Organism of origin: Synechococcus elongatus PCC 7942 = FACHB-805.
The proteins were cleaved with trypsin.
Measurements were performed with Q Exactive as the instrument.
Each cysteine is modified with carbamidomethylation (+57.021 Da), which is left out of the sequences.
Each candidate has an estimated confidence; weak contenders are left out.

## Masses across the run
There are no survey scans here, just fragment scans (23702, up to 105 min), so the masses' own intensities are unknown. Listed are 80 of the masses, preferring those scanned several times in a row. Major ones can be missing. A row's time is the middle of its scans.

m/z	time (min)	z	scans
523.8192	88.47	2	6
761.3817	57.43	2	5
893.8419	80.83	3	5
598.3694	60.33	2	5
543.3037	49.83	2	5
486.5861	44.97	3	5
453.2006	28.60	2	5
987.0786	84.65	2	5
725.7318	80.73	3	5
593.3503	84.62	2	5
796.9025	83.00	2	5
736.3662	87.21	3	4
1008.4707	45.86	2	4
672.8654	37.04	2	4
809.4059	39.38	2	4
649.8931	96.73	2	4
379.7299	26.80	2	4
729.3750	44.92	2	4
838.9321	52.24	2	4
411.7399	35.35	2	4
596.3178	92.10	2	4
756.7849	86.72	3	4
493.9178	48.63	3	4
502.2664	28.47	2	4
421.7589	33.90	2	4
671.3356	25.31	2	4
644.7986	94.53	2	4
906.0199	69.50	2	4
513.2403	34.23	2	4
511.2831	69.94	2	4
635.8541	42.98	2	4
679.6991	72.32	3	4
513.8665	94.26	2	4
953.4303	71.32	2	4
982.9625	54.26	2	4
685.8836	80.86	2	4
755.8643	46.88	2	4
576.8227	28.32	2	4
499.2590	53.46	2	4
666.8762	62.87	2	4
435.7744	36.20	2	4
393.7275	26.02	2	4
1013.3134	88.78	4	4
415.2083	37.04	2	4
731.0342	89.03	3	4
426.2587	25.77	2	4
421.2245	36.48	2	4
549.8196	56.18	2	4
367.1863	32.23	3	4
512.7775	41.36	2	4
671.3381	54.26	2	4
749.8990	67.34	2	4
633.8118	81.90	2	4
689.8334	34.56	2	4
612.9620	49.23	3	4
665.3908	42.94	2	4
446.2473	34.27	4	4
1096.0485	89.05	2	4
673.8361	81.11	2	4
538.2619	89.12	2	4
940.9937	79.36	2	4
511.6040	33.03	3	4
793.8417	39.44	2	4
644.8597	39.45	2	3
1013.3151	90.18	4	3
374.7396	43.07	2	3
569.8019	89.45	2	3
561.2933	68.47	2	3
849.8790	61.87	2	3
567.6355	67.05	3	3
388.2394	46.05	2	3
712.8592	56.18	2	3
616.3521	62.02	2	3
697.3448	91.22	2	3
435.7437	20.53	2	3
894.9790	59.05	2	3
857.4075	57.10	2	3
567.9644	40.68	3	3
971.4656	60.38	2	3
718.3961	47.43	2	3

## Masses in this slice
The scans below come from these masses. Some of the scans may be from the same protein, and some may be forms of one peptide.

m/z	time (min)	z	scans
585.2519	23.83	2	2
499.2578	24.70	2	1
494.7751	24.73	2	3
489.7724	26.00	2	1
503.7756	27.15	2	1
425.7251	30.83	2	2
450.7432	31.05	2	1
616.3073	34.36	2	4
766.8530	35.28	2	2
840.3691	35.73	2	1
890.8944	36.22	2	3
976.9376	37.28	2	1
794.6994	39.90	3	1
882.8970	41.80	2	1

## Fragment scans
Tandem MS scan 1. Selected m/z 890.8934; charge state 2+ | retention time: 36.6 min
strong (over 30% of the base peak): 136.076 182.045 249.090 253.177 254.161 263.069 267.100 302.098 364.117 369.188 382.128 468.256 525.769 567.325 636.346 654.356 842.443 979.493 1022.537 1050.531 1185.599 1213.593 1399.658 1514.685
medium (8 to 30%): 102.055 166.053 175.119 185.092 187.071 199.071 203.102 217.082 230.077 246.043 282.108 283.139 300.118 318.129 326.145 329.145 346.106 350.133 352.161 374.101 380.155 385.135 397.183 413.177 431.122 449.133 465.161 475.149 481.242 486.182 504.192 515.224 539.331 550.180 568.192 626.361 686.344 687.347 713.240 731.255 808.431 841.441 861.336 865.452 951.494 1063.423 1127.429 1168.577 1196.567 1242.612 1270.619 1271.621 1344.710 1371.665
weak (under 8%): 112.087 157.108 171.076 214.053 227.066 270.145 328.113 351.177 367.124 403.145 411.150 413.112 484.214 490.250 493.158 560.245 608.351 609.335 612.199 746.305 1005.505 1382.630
Ions assigned: 654.356 -> b6, 1185.599 -> a12, 369.188 -> b3, 1050.531 -> b11, 567.325 -> b5, 136.076 -> Y immonium, 1022.537 -> a11, 1213.593 -> b12, 468.256 -> b4, 263.069 -> internal DM[Oxidation], 249.090 -> y2-H2O, 979.493 -> b10, 267.100 -> y2, 364.117 -> y3-H2O, 254.161 -> b2, 302.098 -> internal GED, 1399.658 -> b14, 525.769 -> b11 2+, 1514.685 -> b15, 382.128 -> y3, 636.346 -> b6-H2O, 102.055 -> y1-H2O, 449.133 -> internal GEDM[Oxidation], 203.102 -> y2-CH4SO, 539.331 -> a5, 865.452 -> b9, 1371.665 -> a14, 187.071 -> internal GE, 550.180 -> y5-H2O, 185.092 -> internal SP, 326.145 -> internal PGGN, 626.361 -> a6, 318.129 -> y3-CH4SO, 1127.429 -> y11, 465.161 -> internal YGED, 397.183 -> internal PGGNA, 1271.621 -> b13 isotope, 731.255 -> y6, 352.161 -> b3-NH3, 808.431 -> b8, 1270.619 -> b13, 568.192 -> y5, 951.494 -> a10, 504.192 -> y5-CH4SO, 713.240 -> y6-H2O, 481.242 -> b10-H2O 2+, 350.133 -> internal YGE, 1196.567 -> b12-NH3, 490.250 -> b10 2+, 112.087 -> R-NH3 immonium, 493.158 -> y4-H2O, 560.245 -> internal PGGNAY, 351.177 -> b3-H2O, 1382.630 -> b14-NH3
Candidate: RPDVVSPGGNAYGEDM[Oxidation]T
Confidence: very strong
Not ruled out: none
Source protein: Allophycocyanin alpha chain (apcA, P06112)

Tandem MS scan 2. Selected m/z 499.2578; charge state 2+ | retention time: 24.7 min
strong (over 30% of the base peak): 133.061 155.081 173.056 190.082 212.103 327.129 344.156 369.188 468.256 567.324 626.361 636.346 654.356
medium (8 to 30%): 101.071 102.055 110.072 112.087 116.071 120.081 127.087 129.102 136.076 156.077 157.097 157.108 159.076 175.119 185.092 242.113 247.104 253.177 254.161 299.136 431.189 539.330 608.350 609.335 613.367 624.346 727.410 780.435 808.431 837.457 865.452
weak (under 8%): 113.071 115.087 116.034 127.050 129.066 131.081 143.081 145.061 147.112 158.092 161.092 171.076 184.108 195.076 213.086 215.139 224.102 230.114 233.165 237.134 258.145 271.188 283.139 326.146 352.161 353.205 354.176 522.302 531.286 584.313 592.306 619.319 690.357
Against scan 1, the neutral mass is about 783.27 Da lighter. Recurring here: scan 1's b2, b3, b4, b5, b6, b8 and b9. Moved by the same mass: that scan's y11 to 344.156 (y4 here).
Ions assigned: 133.061 -> y1, 654.356 -> b6, 344.156 -> y4, 369.188 -> b3, 173.056 -> y2-NH3, 327.129 -> y4-NH3, 155.081 -> internal PG, 636.346 -> b6-H2O, 212.103 -> internal PGG, 468.256 -> b4, 567.324 -> b5, 190.082 -> y2, 626.361 -> a6, 865.452 -> b9, 808.431 -> b8, 837.457 -> a9, 247.104 -> y3, 539.330 -> a5, 431.189 -> y5, 780.435 -> a8, 254.161 -> b2, 127.087 -> internal PG-CO, 157.097 -> internal SP-CO, 112.087 -> R-NH3 immonium, 242.113 -> internal SPG, 299.136 -> internal SPGG, 185.092 -> internal SP, 326.146 -> y4-H2O, 213.086 -> internal PD, 352.161 -> b3-NH3, 116.034 -> y1-NH3, 237.134 -> b2-NH3, 224.102 -> internal SPG-H2O
Candidate: RPDVVSPGGN
Confidence: very strong
Not ruled out: none
Source protein: Allophycocyanin alpha chain (apcA, P06112)

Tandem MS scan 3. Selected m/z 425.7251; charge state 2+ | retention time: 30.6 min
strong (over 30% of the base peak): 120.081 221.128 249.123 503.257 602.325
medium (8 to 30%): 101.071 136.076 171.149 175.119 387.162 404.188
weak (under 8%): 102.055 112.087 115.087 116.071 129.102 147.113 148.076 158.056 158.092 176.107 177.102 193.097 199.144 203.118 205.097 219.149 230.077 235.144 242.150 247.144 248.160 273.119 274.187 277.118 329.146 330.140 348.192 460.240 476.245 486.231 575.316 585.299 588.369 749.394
Ions assigned: 221.128 -> a2, 249.123 -> b2, 120.081 -> F immonium, 503.257 -> y5, 602.325 -> y6, 175.119 -> y1, 404.188 -> y4, 387.162 -> y4-NH3, 171.149 -> internal VV-CO, 158.092 -> y1-NH3, 273.119 -> y2-NH3, 486.231 -> y5-NH3, 219.149 -> internal FV-CO, 112.087 -> R-NH3 immonium, 330.140 -> y3-NH3, 348.192 -> b3, 230.077 -> internal GGD, 749.394 -> y7, 247.144 -> internal FV, 199.144 -> internal VV, 329.146 -> internal VGGD, 585.299 -> y6-NH3
Candidate: TFVVGGDR
Confidence: very strong
Not ruled out: none
Source protein: Allophycocyanin alpha chain (apcA, P06112)

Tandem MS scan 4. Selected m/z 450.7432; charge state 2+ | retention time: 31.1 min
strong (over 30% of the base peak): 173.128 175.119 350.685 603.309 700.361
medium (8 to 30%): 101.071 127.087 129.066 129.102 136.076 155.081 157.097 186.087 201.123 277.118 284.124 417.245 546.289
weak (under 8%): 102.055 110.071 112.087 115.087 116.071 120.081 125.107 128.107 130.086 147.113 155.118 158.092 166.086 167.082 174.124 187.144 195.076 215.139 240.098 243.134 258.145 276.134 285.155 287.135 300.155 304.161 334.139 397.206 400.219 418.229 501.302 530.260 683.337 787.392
Ions assigned: 603.309 -> y5, 350.685 -> y6 2+, 700.361 -> y6, 173.128 -> a2, 175.119 -> y1, 417.245 -> y3, 155.081 -> internal PG, 546.289 -> y4, 201.123 -> b2, 284.124 -> internal PGE, 127.087 -> internal PG-CO, 787.392 -> y7, 158.092 -> y1-NH3, 102.055 -> E immonium, 243.134 -> internal EL, 287.135 -> y2-NH3, 400.219 -> y3-NH3, 304.161 -> y2, 683.337 -> y6-NH3, 300.155 -> internal GEL, 397.206 -> internal PGEL, 112.087 -> R-NH3 immonium, 215.139 -> internal EL-CO
Candidate: LSPGELER
Confidence: very strong
Not ruled out: none
Source protein: Allophycocyanin alpha chain (apcA, P06112)

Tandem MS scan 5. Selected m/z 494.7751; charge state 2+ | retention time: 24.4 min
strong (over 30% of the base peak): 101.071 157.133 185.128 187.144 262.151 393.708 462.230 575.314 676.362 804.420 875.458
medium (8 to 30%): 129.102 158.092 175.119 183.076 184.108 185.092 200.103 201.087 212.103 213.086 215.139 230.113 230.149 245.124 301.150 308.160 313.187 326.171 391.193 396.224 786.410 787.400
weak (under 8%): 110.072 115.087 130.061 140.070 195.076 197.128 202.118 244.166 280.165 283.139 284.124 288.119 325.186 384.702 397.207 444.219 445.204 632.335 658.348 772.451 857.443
Ions assigned: 462.230 -> y4, 676.362 -> y6, 262.151 -> y2, 101.071 -> Q immonium, 157.133 -> a2, 575.314 -> y5, 185.128 -> b2, 187.144 -> internal TI-CO, 875.458 -> y8, 804.420 -> y7, 393.708 -> y7-H2O 2+, 175.119 -> y1, 391.193 -> y3, 212.103 -> internal QT-H2O, 787.400 -> y7-NH3, 245.124 -> y2-NH3, 200.103 -> internal AQ, 215.139 -> internal TI, 313.187 -> b3, 786.410 -> y7-H2O, 158.092 -> y1-NH3, 183.076 -> internal AE-H2O, 396.224 -> b4-H2O, 201.087 -> internal AE, 230.113 -> internal QT, 301.150 -> internal AQT, 658.348 -> y6-H2O, 283.139 -> internal AQT-H2O, 445.204 -> y4-NH3, 202.118 -> internal QT-CO, 857.443 -> y8-H2O, 397.207 -> b4-NH3, 444.219 -> y4-H2O, 288.119 -> internal AES, 197.128 -> internal TI-H2O
Candidate: IAQTIAESR
Confidence: very strong
Not ruled out: none
Source protein: Allophycocyanin alpha chain (apcA, P06112)

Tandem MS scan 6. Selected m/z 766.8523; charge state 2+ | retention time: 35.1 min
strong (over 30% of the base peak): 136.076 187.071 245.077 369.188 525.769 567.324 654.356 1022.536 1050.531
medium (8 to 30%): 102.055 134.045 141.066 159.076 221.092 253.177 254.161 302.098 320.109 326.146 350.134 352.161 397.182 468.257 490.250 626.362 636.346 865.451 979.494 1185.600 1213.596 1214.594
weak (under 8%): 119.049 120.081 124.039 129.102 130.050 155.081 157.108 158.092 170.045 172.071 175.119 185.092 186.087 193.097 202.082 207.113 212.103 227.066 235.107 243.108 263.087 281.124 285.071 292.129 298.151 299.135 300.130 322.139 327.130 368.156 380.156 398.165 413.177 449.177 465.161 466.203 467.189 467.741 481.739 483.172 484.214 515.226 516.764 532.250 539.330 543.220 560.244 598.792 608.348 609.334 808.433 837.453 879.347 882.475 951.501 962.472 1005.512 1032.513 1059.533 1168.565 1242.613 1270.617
Relative to scan 2, this peptide measures about 535.19 Da heavier. Recurring here: scan 2's b2, b3, b4, b5, b6, b8 and b9. Moved by the same mass: that scan's y4 to 879.347 (y9 here).
Ions assigned: 136.076 -> Y immonium, 187.071 -> internal GE, 654.356 -> b6, 1050.531 -> b11, 245.077 -> y2-H2O, 1022.536 -> a11, 525.769 -> b11 2+, 369.188 -> b3, 567.324 -> b5, 159.076 -> internal GE-CO, 979.494 -> b10, 326.146 -> internal PGGN, 1185.600 -> a12, 468.257 -> b4, 221.092 -> internal YG, 636.346 -> b6-H2O, 254.161 -> b2, 865.451 -> b9, 134.045 -> y1, 350.134 -> internal YGE, 397.182 -> internal PGGNA, 102.055 -> E immonium, 1214.594 -> b12 isotope, 1213.596 -> b12, 320.109 -> y3, 626.362 -> a6, 490.250 -> b10 2+, 352.161 -> b3-NH3, 302.098 -> y3-H2O, 263.087 -> y2, 483.172 -> y4, 1270.617 -> b13, 207.113 -> internal AY-CO, 539.330 -> a5, 951.501 -> a10, 879.347 -> y9, 808.433 -> b8, 516.764 -> b11-H2O 2+, 155.081 -> internal PG, 235.107 -> internal AY, 186.087 -> internal NA, 193.097 -> internal YG-CO, 481.739 -> b10-NH3 2+, 212.103 -> internal PGG, 292.129 -> internal AYG, 172.071 -> internal GN, 300.130 -> internal GGNA, 1032.513 -> b11-H2O, 465.161 -> y4-H2O, 962.472 -> b10-NH3, 299.135 -> internal SPGG, 158.092 -> internal NA-CO, 837.453 -> a9, 560.244 -> internal PGGNAY, 243.108 -> internal GNA, 598.792 -> b12-NH3 2+, 185.092 -> internal SP
Candidate: RPDVVSPGGNAYGED
Confidence: very strong
Not ruled out: none
Source protein: Allophycocyanin alpha chain (apcA, P06112)

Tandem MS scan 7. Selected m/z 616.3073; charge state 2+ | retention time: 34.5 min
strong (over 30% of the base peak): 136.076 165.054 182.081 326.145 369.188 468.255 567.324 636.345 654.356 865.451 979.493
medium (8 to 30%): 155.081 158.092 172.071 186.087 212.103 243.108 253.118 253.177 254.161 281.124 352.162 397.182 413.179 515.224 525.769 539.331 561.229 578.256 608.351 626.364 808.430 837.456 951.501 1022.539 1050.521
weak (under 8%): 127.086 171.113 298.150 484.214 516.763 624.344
Against scan 2, the neutral mass is about 234.10 Da heavier. Shared peaks include scan 2's b2, b3, b4, b5, b6, b8 and b9. Moved by the same mass: that scan's y4 to 578.256 (y6 here).
Ions assigned: 654.356 -> b6, 182.081 -> y1, 136.076 -> Y immonium, 567.324 -> b5, 369.188 -> b3, 865.451 -> b9, 979.493 -> b10, 636.345 -> b6-H2O, 326.145 -> internal PGGN, 468.255 -> b4, 397.182 -> internal PGGNA, 155.081 -> internal PG, 253.118 -> y2, 1022.539 -> a11, 561.229 -> y6-NH3, 808.430 -> b8, 212.103 -> internal PGG, 951.501 -> a10, 352.162 -> b3-NH3, 578.256 -> y6, 525.769 -> b11 2+, 626.364 -> a6, 539.331 -> a5, 254.161 -> b2, 837.456 -> a9, 172.071 -> internal GN, 186.087 -> internal NA, 243.108 -> internal GNA, 158.092 -> internal NA-CO, 1050.521 -> b11, 127.086 -> internal PG-CO, 516.763 -> b11-H2O 2+
Candidate: RPDVVSPGGNAY
Confidence: very strong
Not ruled out: none
Source protein: Allophycocyanin alpha chain (apcA, P06112)

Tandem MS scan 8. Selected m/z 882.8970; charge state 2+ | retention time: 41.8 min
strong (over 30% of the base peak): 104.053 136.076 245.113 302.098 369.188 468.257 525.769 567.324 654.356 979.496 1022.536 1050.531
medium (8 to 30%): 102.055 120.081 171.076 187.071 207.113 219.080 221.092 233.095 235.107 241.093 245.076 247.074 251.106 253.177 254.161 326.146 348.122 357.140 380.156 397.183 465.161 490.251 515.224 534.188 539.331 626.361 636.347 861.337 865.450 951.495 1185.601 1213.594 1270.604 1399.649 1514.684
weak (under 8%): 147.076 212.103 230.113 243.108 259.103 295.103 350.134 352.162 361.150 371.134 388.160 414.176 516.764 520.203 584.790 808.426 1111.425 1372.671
Relative to scan 1, the neutral mass is about 15.99 Da lighter. Recurring here: scan 1's b9, b10, b10 2+, b11, b11 2+, b12, b14 and b15. Moved by the same mass: scan 1's y2 to 251.106, y11 to 1111.425.
Ions assigned: 136.076 -> Y immonium, 654.356 -> b6, 1050.531 -> b11, 302.098 -> internal GED, 567.324 -> b5, 104.053 -> M immonium, 369.188 -> b3, 1022.536 -> a11, 525.769 -> b11 2+, 979.496 -> b10, 468.257 -> b4, 1185.601 -> a12, 187.071 -> internal GE, 219.080 -> internal DM-CO, 1213.594 -> b12, 636.347 -> b6-H2O, 465.161 -> internal YGED, 326.146 -> internal PGGN, 254.161 -> b2, 348.122 -> y3-H2O, 251.106 -> y2, 1514.684 -> b15, 490.251 -> b10 2+, 221.092 -> internal YG, 247.074 -> internal DM, 865.450 -> b9, 397.183 -> internal PGGNA, 233.095 -> y2-H2O, 102.055 -> y1-H2O, 534.188 -> y5-H2O, 539.331 -> a5, 235.107 -> internal AY, 245.076 -> internal ED, 1399.649 -> b14, 626.361 -> a6, 207.113 -> internal AY-CO, 951.495 -> a10, 350.134 -> internal YGE, 352.162 -> b3-NH3, 1111.425 -> y11, 808.426 -> b8, 212.103 -> internal PGG, 516.764 -> b11-H2O 2+, 243.108 -> internal GNA
Candidate: RPDVVSPGGNAYGEDMT
Confidence: very strong
Not ruled out: none
Source protein: Allophycocyanin alpha chain (apcA, P06112)

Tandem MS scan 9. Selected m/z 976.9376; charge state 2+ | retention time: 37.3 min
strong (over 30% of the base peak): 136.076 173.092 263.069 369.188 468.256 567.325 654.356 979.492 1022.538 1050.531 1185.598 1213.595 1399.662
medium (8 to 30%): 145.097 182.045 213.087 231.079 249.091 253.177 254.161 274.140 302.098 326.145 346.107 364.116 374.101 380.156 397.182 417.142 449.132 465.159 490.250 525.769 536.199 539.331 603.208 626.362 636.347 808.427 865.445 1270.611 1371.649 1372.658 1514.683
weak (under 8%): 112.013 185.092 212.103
Relative to scan 1, the neutral mass is about 172.09 Da heavier. Shared peaks include that scan's b10, b10 2+, b11, b11 2+, b12, b13, b14 and b15.
Ions assigned: 654.356 -> b6, 567.325 -> b5, 1213.595 -> b12, 369.188 -> b3, 1050.531 -> b11, 1185.598 -> a12, 468.256 -> b4, 1022.538 -> a11, 136.076 -> Y immonium, 979.492 -> b10, 173.092 -> y2-H2O, 1399.662 -> b14, 263.069 -> internal DM[Oxidation], 1514.683 -> b15, 346.107 -> internal DM[Oxidation]T-H2O, 525.769 -> b11 2+, 254.161 -> b2, 636.347 -> b6-H2O, 249.091 -> internal M[Oxidation]T, 274.140 -> y3-H2O, 626.362 -> a6, 1270.611 -> b13, 539.331 -> a5, 449.132 -> internal GEDM[Oxidation], 397.182 -> internal PGGNA, 302.098 -> internal GED, 326.145 -> internal PGGN, 865.445 -> b9, 808.427 -> b8, 231.079 -> internal M[Oxidation]T-H2O, 364.116 -> internal DM[Oxidation]T, 536.199 -> y5-H2O, 465.159 -> internal YGED, 213.087 -> internal PD, 490.250 -> b10 2+, 185.092 -> internal SP, 212.103 -> internal PGG
Candidate: RPDVVSPGGNAYGEDM[Oxidation]TAT
Confidence: very strong
Not ruled out: none
Source protein: Allophycocyanin alpha chain (apcA, P06112)

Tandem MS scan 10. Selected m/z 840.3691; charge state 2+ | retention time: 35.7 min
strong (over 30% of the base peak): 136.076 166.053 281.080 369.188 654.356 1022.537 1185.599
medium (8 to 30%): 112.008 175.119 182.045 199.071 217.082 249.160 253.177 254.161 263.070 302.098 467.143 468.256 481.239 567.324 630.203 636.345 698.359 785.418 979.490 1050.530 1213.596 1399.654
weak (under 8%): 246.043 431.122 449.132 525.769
Relative to scan 1, the neutral mass is about 101.05 Da lighter. Shared peaks include scan 1's b4, b5, b6, b10, b11, b11 2+, b12 and b14. Shifted by that mass: that scan's y2 to 166.053 (y1 here), y3 to 281.080 (y2 here), y5 to 467.143 (y4 here), y6 to 630.203 (y5 here).
Ions assigned: 281.080 -> y2, 166.053 -> y1, 136.076 -> Y immonium, 654.356 -> b6, 1022.537 -> a11, 369.188 -> b3, 1185.599 -> a12, 567.324 -> b5, 217.082 -> y2-CH4SO, 1050.530 -> b11, 263.070 -> y2-H2O, 979.490 -> b10, 1213.596 -> b12, 468.256 -> b4, 254.161 -> b2, 467.143 -> y4, 1399.654 -> b14, 302.098 -> internal GED, 636.345 -> b6-H2O, 630.203 -> y5, 525.769 -> b11 2+, 449.132 -> y4-H2O
Candidate: RPDVVSPGGNAYGEDM[Oxidation]
Confidence: very strong
Not ruled out: none
Source protein: Allophycocyanin alpha chain (apcA, P06112)

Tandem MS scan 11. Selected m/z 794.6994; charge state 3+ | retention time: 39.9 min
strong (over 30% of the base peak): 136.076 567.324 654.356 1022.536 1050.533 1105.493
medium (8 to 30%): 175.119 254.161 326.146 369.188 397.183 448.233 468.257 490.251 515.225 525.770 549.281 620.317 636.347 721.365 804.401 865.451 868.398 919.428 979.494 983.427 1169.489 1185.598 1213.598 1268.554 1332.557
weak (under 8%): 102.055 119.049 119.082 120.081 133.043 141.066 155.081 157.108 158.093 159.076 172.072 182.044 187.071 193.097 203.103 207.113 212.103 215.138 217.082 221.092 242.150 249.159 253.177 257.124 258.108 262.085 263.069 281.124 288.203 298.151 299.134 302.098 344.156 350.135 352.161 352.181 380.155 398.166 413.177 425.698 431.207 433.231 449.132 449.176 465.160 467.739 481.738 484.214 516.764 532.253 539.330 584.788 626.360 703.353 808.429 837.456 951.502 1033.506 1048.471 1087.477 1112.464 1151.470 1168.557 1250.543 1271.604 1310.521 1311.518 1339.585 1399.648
Relative to scan 9, this peptide measures about 429.22 Da heavier. Shared peaks include that scan's b8, b9, b10, b10 2+, b11, b11 2+, b12 and b14.
Ions assigned: 136.076 -> Y immonium, 654.356 -> b6, 1105.493 -> y10-CH4SO, 567.324 -> b5, 1022.536 -> a11, 1050.533 -> b11, 525.770 -> b11 2+, 175.119 -> y1, 721.365 -> y6, 620.317 -> y5, 326.146 -> internal PGGN, 1169.489 -> y10, 549.281 -> y4, 979.494 -> b10, 865.451 -> b9, 369.188 -> b3, 919.428 -> y8-CH4SO, 636.347 -> b6-H2O, 804.401 -> y7-CH4SO, 448.233 -> y3, 1268.554 -> y11-CH4SO, 468.257 -> b4, 983.427 -> y8, 397.183 -> internal PGGNA, 1332.557 -> y11, 254.161 -> b2, 1185.598 -> a12, 1213.598 -> b12, 868.398 -> y7, 490.251 -> b10 2+, 288.203 -> y2, 155.081 -> internal PG, 187.071 -> internal GE, 158.093 -> y1-NH3, 212.103 -> internal PGG, 626.360 -> a6, 1048.471 -> y9-CH4SO, 808.429 -> b8, 221.092 -> internal YG, 302.098 -> internal GED, 951.502 -> a10, 703.353 -> y6-H2O, 352.161 -> b3-NH3, 516.764 -> b11-H2O 2+, 263.069 -> internal DM[Oxidation], 159.076 -> internal GE-CO, 172.072 -> internal GN, 1112.464 -> y9, 539.330 -> a5, 431.207 -> y3-NH3, 1151.470 -> y10-H2O, 532.253 -> y4-NH3, 299.134 -> internal SPGG, 102.055 -> E immonium, 1339.585 -> y12-CH4SO, 433.231 -> b9 2+, 133.043 -> C(cam) immonium, 481.738 -> b10-NH3 2+, 425.698 -> y7-H2O 2+, 1399.648 -> b14, 352.181 -> y6-H2O 2+, 350.135 -> internal YGE, 837.456 -> a9, 465.160 -> internal YGED, 1033.506 -> b11-NH3, 262.085 -> internal TC, 449.132 -> internal GEDM[Oxidation], 157.108 -> y1-H2O, 193.097 -> internal YG-CO
Candidate: RPDVVSPGGNAYGEDM[Oxidation]TATCLR
Confidence: very strong
Not ruled out: none
Source protein: Allophycocyanin alpha chain (apcA, P06112)

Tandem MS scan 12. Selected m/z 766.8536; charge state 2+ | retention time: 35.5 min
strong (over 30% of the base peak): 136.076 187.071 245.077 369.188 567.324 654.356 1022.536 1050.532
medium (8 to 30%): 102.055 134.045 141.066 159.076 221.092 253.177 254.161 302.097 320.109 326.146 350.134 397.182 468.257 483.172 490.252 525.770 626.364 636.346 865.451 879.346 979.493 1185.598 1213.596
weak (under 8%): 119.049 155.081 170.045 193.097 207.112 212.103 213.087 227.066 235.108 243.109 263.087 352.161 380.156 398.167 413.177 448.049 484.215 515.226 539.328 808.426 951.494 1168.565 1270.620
The same precursor as scan 6 and at about the same time. Recurring here: scan 6's b11 2+, b12, b13, y1, y2, y3, y4 and y9.
Ions assigned: 136.076 -> Y immonium, 654.356 -> b6, 187.071 -> internal GE, 1022.536 -> a11, 1050.532 -> b11, 245.077 -> y2-H2O, 567.324 -> b5, 369.188 -> b3, 159.076 -> internal GE-CO, 525.770 -> b11 2+, 979.493 -> b10, 326.146 -> internal PGGN, 636.346 -> b6-H2O, 1185.598 -> a12, 468.257 -> b4, 221.092 -> internal YG, 1213.596 -> b12, 865.451 -> b9, 134.045 -> y1, 254.161 -> b2, 102.055 -> E immonium, 350.134 -> internal YGE, 302.097 -> y3-H2O, 490.252 -> b10 2+, 320.109 -> y3, 397.182 -> internal PGGNA, 626.364 -> a6, 879.346 -> y9, 483.172 -> y4, 1270.620 -> b13, 951.494 -> a10, 539.328 -> a5, 808.426 -> b8, 207.112 -> internal AY-CO, 155.081 -> internal PG, 193.097 -> internal YG-CO, 352.161 -> b3-NH3, 213.087 -> internal PD, 263.087 -> y2, 243.109 -> internal GNA, 212.103 -> internal PGG, 235.108 -> internal AY
Candidate: RPDVVSPGGNAYGED
Confidence: very strong
Not ruled out: none
Source protein: Allophycocyanin alpha chain (apcA, P06112)

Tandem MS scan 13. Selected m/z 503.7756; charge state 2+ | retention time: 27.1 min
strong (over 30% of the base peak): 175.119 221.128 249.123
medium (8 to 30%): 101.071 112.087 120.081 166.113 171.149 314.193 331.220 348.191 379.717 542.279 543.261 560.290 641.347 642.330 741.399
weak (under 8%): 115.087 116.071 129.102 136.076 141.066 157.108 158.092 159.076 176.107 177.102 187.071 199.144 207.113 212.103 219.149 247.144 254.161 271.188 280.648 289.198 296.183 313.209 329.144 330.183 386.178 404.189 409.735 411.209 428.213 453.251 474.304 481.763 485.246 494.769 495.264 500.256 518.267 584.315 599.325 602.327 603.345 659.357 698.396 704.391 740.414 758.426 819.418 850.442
Relative to scan 3, the neutral mass is about 156.10 Da heavier. The peaks in common include scan 3's b2, b3 and y1. Shifted by that mass: scan 3's y4 to 560.290 (y5 here), y5 to 659.357 (y6 here), y6 to 758.426 (y7 here).
Ions assigned: 221.128 -> a2, 249.123 -> b2, 175.119 -> y1, 331.220 -> y2, 120.081 -> F immonium, 348.191 -> b3, 642.330 -> y6-NH3, 379.717 -> y7 2+, 543.261 -> y5-NH3, 641.347 -> y6-H2O, 112.087 -> R-NH3 immonium, 741.399 -> y7-NH3, 171.149 -> internal VV-CO, 560.290 -> y5, 314.193 -> y2-NH3, 542.279 -> y5-H2O, 330.183 -> y6 2+, 659.357 -> y6, 313.209 -> y2-H2O, 219.149 -> internal FV-CO, 758.426 -> y7, 453.251 -> y8 2+, 329.144 -> internal VGGD, 386.178 -> internal GGDR, 740.414 -> y7-H2O, 495.264 -> prec-NH3 2+, 280.648 -> y5 2+, 494.769 -> prec-H2O 2+, 157.108 -> y1-H2O, 247.144 -> internal FV, 199.144 -> internal VV, 158.092 -> y1-NH3
Candidate: TFVVGGDRR
Confidence: very strong
Not ruled out: none
Source protein: Allophycocyanin alpha chain (apcA, P06112)

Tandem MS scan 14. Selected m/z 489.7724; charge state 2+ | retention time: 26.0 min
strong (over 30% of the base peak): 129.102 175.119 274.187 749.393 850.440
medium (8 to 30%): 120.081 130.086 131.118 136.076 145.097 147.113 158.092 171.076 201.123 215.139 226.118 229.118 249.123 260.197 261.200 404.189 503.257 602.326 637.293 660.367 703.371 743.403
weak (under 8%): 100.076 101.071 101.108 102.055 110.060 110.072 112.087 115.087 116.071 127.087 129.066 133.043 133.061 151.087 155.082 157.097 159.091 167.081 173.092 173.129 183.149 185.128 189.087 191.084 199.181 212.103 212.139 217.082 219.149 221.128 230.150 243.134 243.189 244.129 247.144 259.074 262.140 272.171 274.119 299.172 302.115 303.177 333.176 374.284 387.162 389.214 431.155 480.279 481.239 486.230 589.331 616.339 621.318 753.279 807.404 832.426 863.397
Compared with scan 3, the neutral mass is about 128.09 Da heavier. Recurring here: that scan's y1, y4, y5, y6 and y7.
Ions assigned: 175.119 -> y1, 749.393 -> y7, 850.440 -> y8, 503.257 -> y5, 602.326 -> y6, 404.189 -> y4, 120.081 -> F immonium, 158.092 -> y1-NH3, 387.162 -> y4-NH3, 101.108 -> a1, 112.087 -> R-NH3 immonium, 230.150 -> b2, 486.230 -> y5-NH3, 212.139 -> b2-H2O, 832.426 -> y8-H2O
Candidate: KTFVVGGDR
Confidence: very strong
Not ruled out: none
Source protein: Allophycocyanin alpha chain (apcA, P06112)

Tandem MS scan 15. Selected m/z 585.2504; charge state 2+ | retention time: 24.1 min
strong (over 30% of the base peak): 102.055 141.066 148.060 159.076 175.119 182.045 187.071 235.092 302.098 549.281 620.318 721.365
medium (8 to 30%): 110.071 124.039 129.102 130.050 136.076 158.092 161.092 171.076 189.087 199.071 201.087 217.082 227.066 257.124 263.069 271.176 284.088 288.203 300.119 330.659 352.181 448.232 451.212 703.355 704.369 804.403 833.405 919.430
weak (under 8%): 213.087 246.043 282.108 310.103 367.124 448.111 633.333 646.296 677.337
Relative to scan 11, this peptide measures about 1212.59 Da lighter. Shared peaks include scan 11's y1, y2, y3, y4, y5 and y6.
Ions assigned: 620.318 -> y5, 721.365 -> y6, 549.281 -> y4, 159.076 -> a2, 187.071 -> b2, 175.119 -> y1, 302.098 -> b3, 102.055 -> E immonium, 919.430 -> y8-CH4SO, 448.232 -> y3, 263.069 -> internal DM[Oxidation], 703.355 -> y6-H2O, 804.403 -> y7-CH4SO, 352.181 -> y6-H2O 2+, 288.203 -> y2, 284.088 -> b3-H2O, 158.092 -> y1-NH3, 271.176 -> y2-NH3
Candidate: GEDM[Oxidation]TATCLR
Confidence: very strong
Not ruled out: none
Source protein: Allophycocyanin alpha chain (apcA, P06112)

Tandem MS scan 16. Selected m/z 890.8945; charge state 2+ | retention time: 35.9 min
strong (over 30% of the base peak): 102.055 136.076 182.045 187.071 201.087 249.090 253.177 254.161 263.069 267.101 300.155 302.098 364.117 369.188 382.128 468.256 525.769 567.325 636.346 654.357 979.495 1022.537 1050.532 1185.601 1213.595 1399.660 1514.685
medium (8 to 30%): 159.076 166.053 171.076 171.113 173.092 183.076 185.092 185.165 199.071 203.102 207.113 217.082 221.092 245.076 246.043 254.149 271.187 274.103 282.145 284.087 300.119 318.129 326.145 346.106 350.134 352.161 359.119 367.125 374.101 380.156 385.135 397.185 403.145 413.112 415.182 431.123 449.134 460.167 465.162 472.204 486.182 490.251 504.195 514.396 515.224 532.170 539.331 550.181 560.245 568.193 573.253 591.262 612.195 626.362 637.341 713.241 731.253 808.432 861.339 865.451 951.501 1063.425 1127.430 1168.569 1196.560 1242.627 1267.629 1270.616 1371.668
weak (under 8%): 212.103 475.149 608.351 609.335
The same precursor as scan 1. Recurring here: scan 1's b13, b14, b15, y2, y3, y5, y6 and y11.
Ions assigned: 654.357 -> b6, 369.188 -> b3, 567.325 -> b5, 1022.537 -> a11, 1050.532 -> b11, 1185.601 -> a12, 1213.595 -> b12, 263.069 -> internal DM[Oxidation], 136.076 -> Y immonium, 302.098 -> internal GED, 979.495 -> b10, 267.101 -> y2, 468.256 -> b4, 525.769 -> b11 2+, 364.117 -> y3-H2O, 254.161 -> b2, 187.071 -> internal GE, 249.090 -> y2-H2O, 1514.685 -> b15, 636.346 -> b6-H2O, 1399.660 -> b14, 382.128 -> y3, 102.055 -> y1-H2O, 1371.668 -> a14, 1270.616 -> b13, 449.134 -> internal GEDM[Oxidation], 203.102 -> y2-CH4SO, 550.181 -> y5-H2O, 539.331 -> a5, 465.162 -> internal YGED, 626.362 -> a6, 318.129 -> y3-CH4SO, 865.451 -> b9, 217.082 -> internal ED-CO, 951.501 -> a10, 159.076 -> internal GE-CO, 326.145 -> internal PGGN, 185.092 -> internal SP, 1127.430 -> y11, 731.253 -> y6, 808.432 -> b8, 504.195 -> y5-CH4SO, 221.092 -> internal YG, 568.193 -> y5, 397.185 -> internal PGGNA, 1063.425 -> y11-CH4SO, 1242.627 -> a13, 352.161 -> b3-NH3, 490.251 -> b10 2+, 560.245 -> internal PGGNAY, 284.087 -> internal GED-H2O, 245.076 -> internal ED, 1196.560 -> b12-NH3, 713.241 -> y6-H2O, 350.134 -> internal YGE, 212.103 -> internal PGG
Candidate: RPDVVSPGGNAYGEDM[Oxidation]T
Confidence: very strong
Not ruled out: none
Source protein: Allophycocyanin alpha chain (apcA, P06112)

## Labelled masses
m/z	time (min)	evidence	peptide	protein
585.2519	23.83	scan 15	GEDM[Oxidation]TATCLR	apcA
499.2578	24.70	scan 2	RPDVVSPGGN	apcA
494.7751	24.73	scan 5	IAQTIAESR	apcA
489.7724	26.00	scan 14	KTFVVGGDR	apcA
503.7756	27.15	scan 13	TFVVGGDRR	apcA
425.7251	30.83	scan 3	TFVVGGDR	apcA
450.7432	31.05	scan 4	LSPGELER	apcA
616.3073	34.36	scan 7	RPDVVSPGGNAY	apcA
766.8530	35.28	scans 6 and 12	RPDVVSPGGNAYGED	apcA
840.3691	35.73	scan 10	RPDVVSPGGNAYGEDM[Oxidation]	apcA
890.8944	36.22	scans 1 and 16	RPDVVSPGGNAYGEDM[Oxidation]T	apcA
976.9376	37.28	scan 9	RPDVVSPGGNAYGEDM[Oxidation]TAT	apcA
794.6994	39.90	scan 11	RPDVVSPGGNAYGEDM[Oxidation]TATCLR	apcA
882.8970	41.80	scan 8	RPDVVSPGGNAYGEDMT	apcA

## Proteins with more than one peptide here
- Scans 1, 2, 3, 4, 5, 6, 7, 8, 9, 10, 11, 12, 13, 14, 15 and 16: 13 peptides of Allophycocyanin alpha chain (apcA, P06112). These scans cover residues 18-25, 27-36, 39-47 and 62-83 of its 161 residues.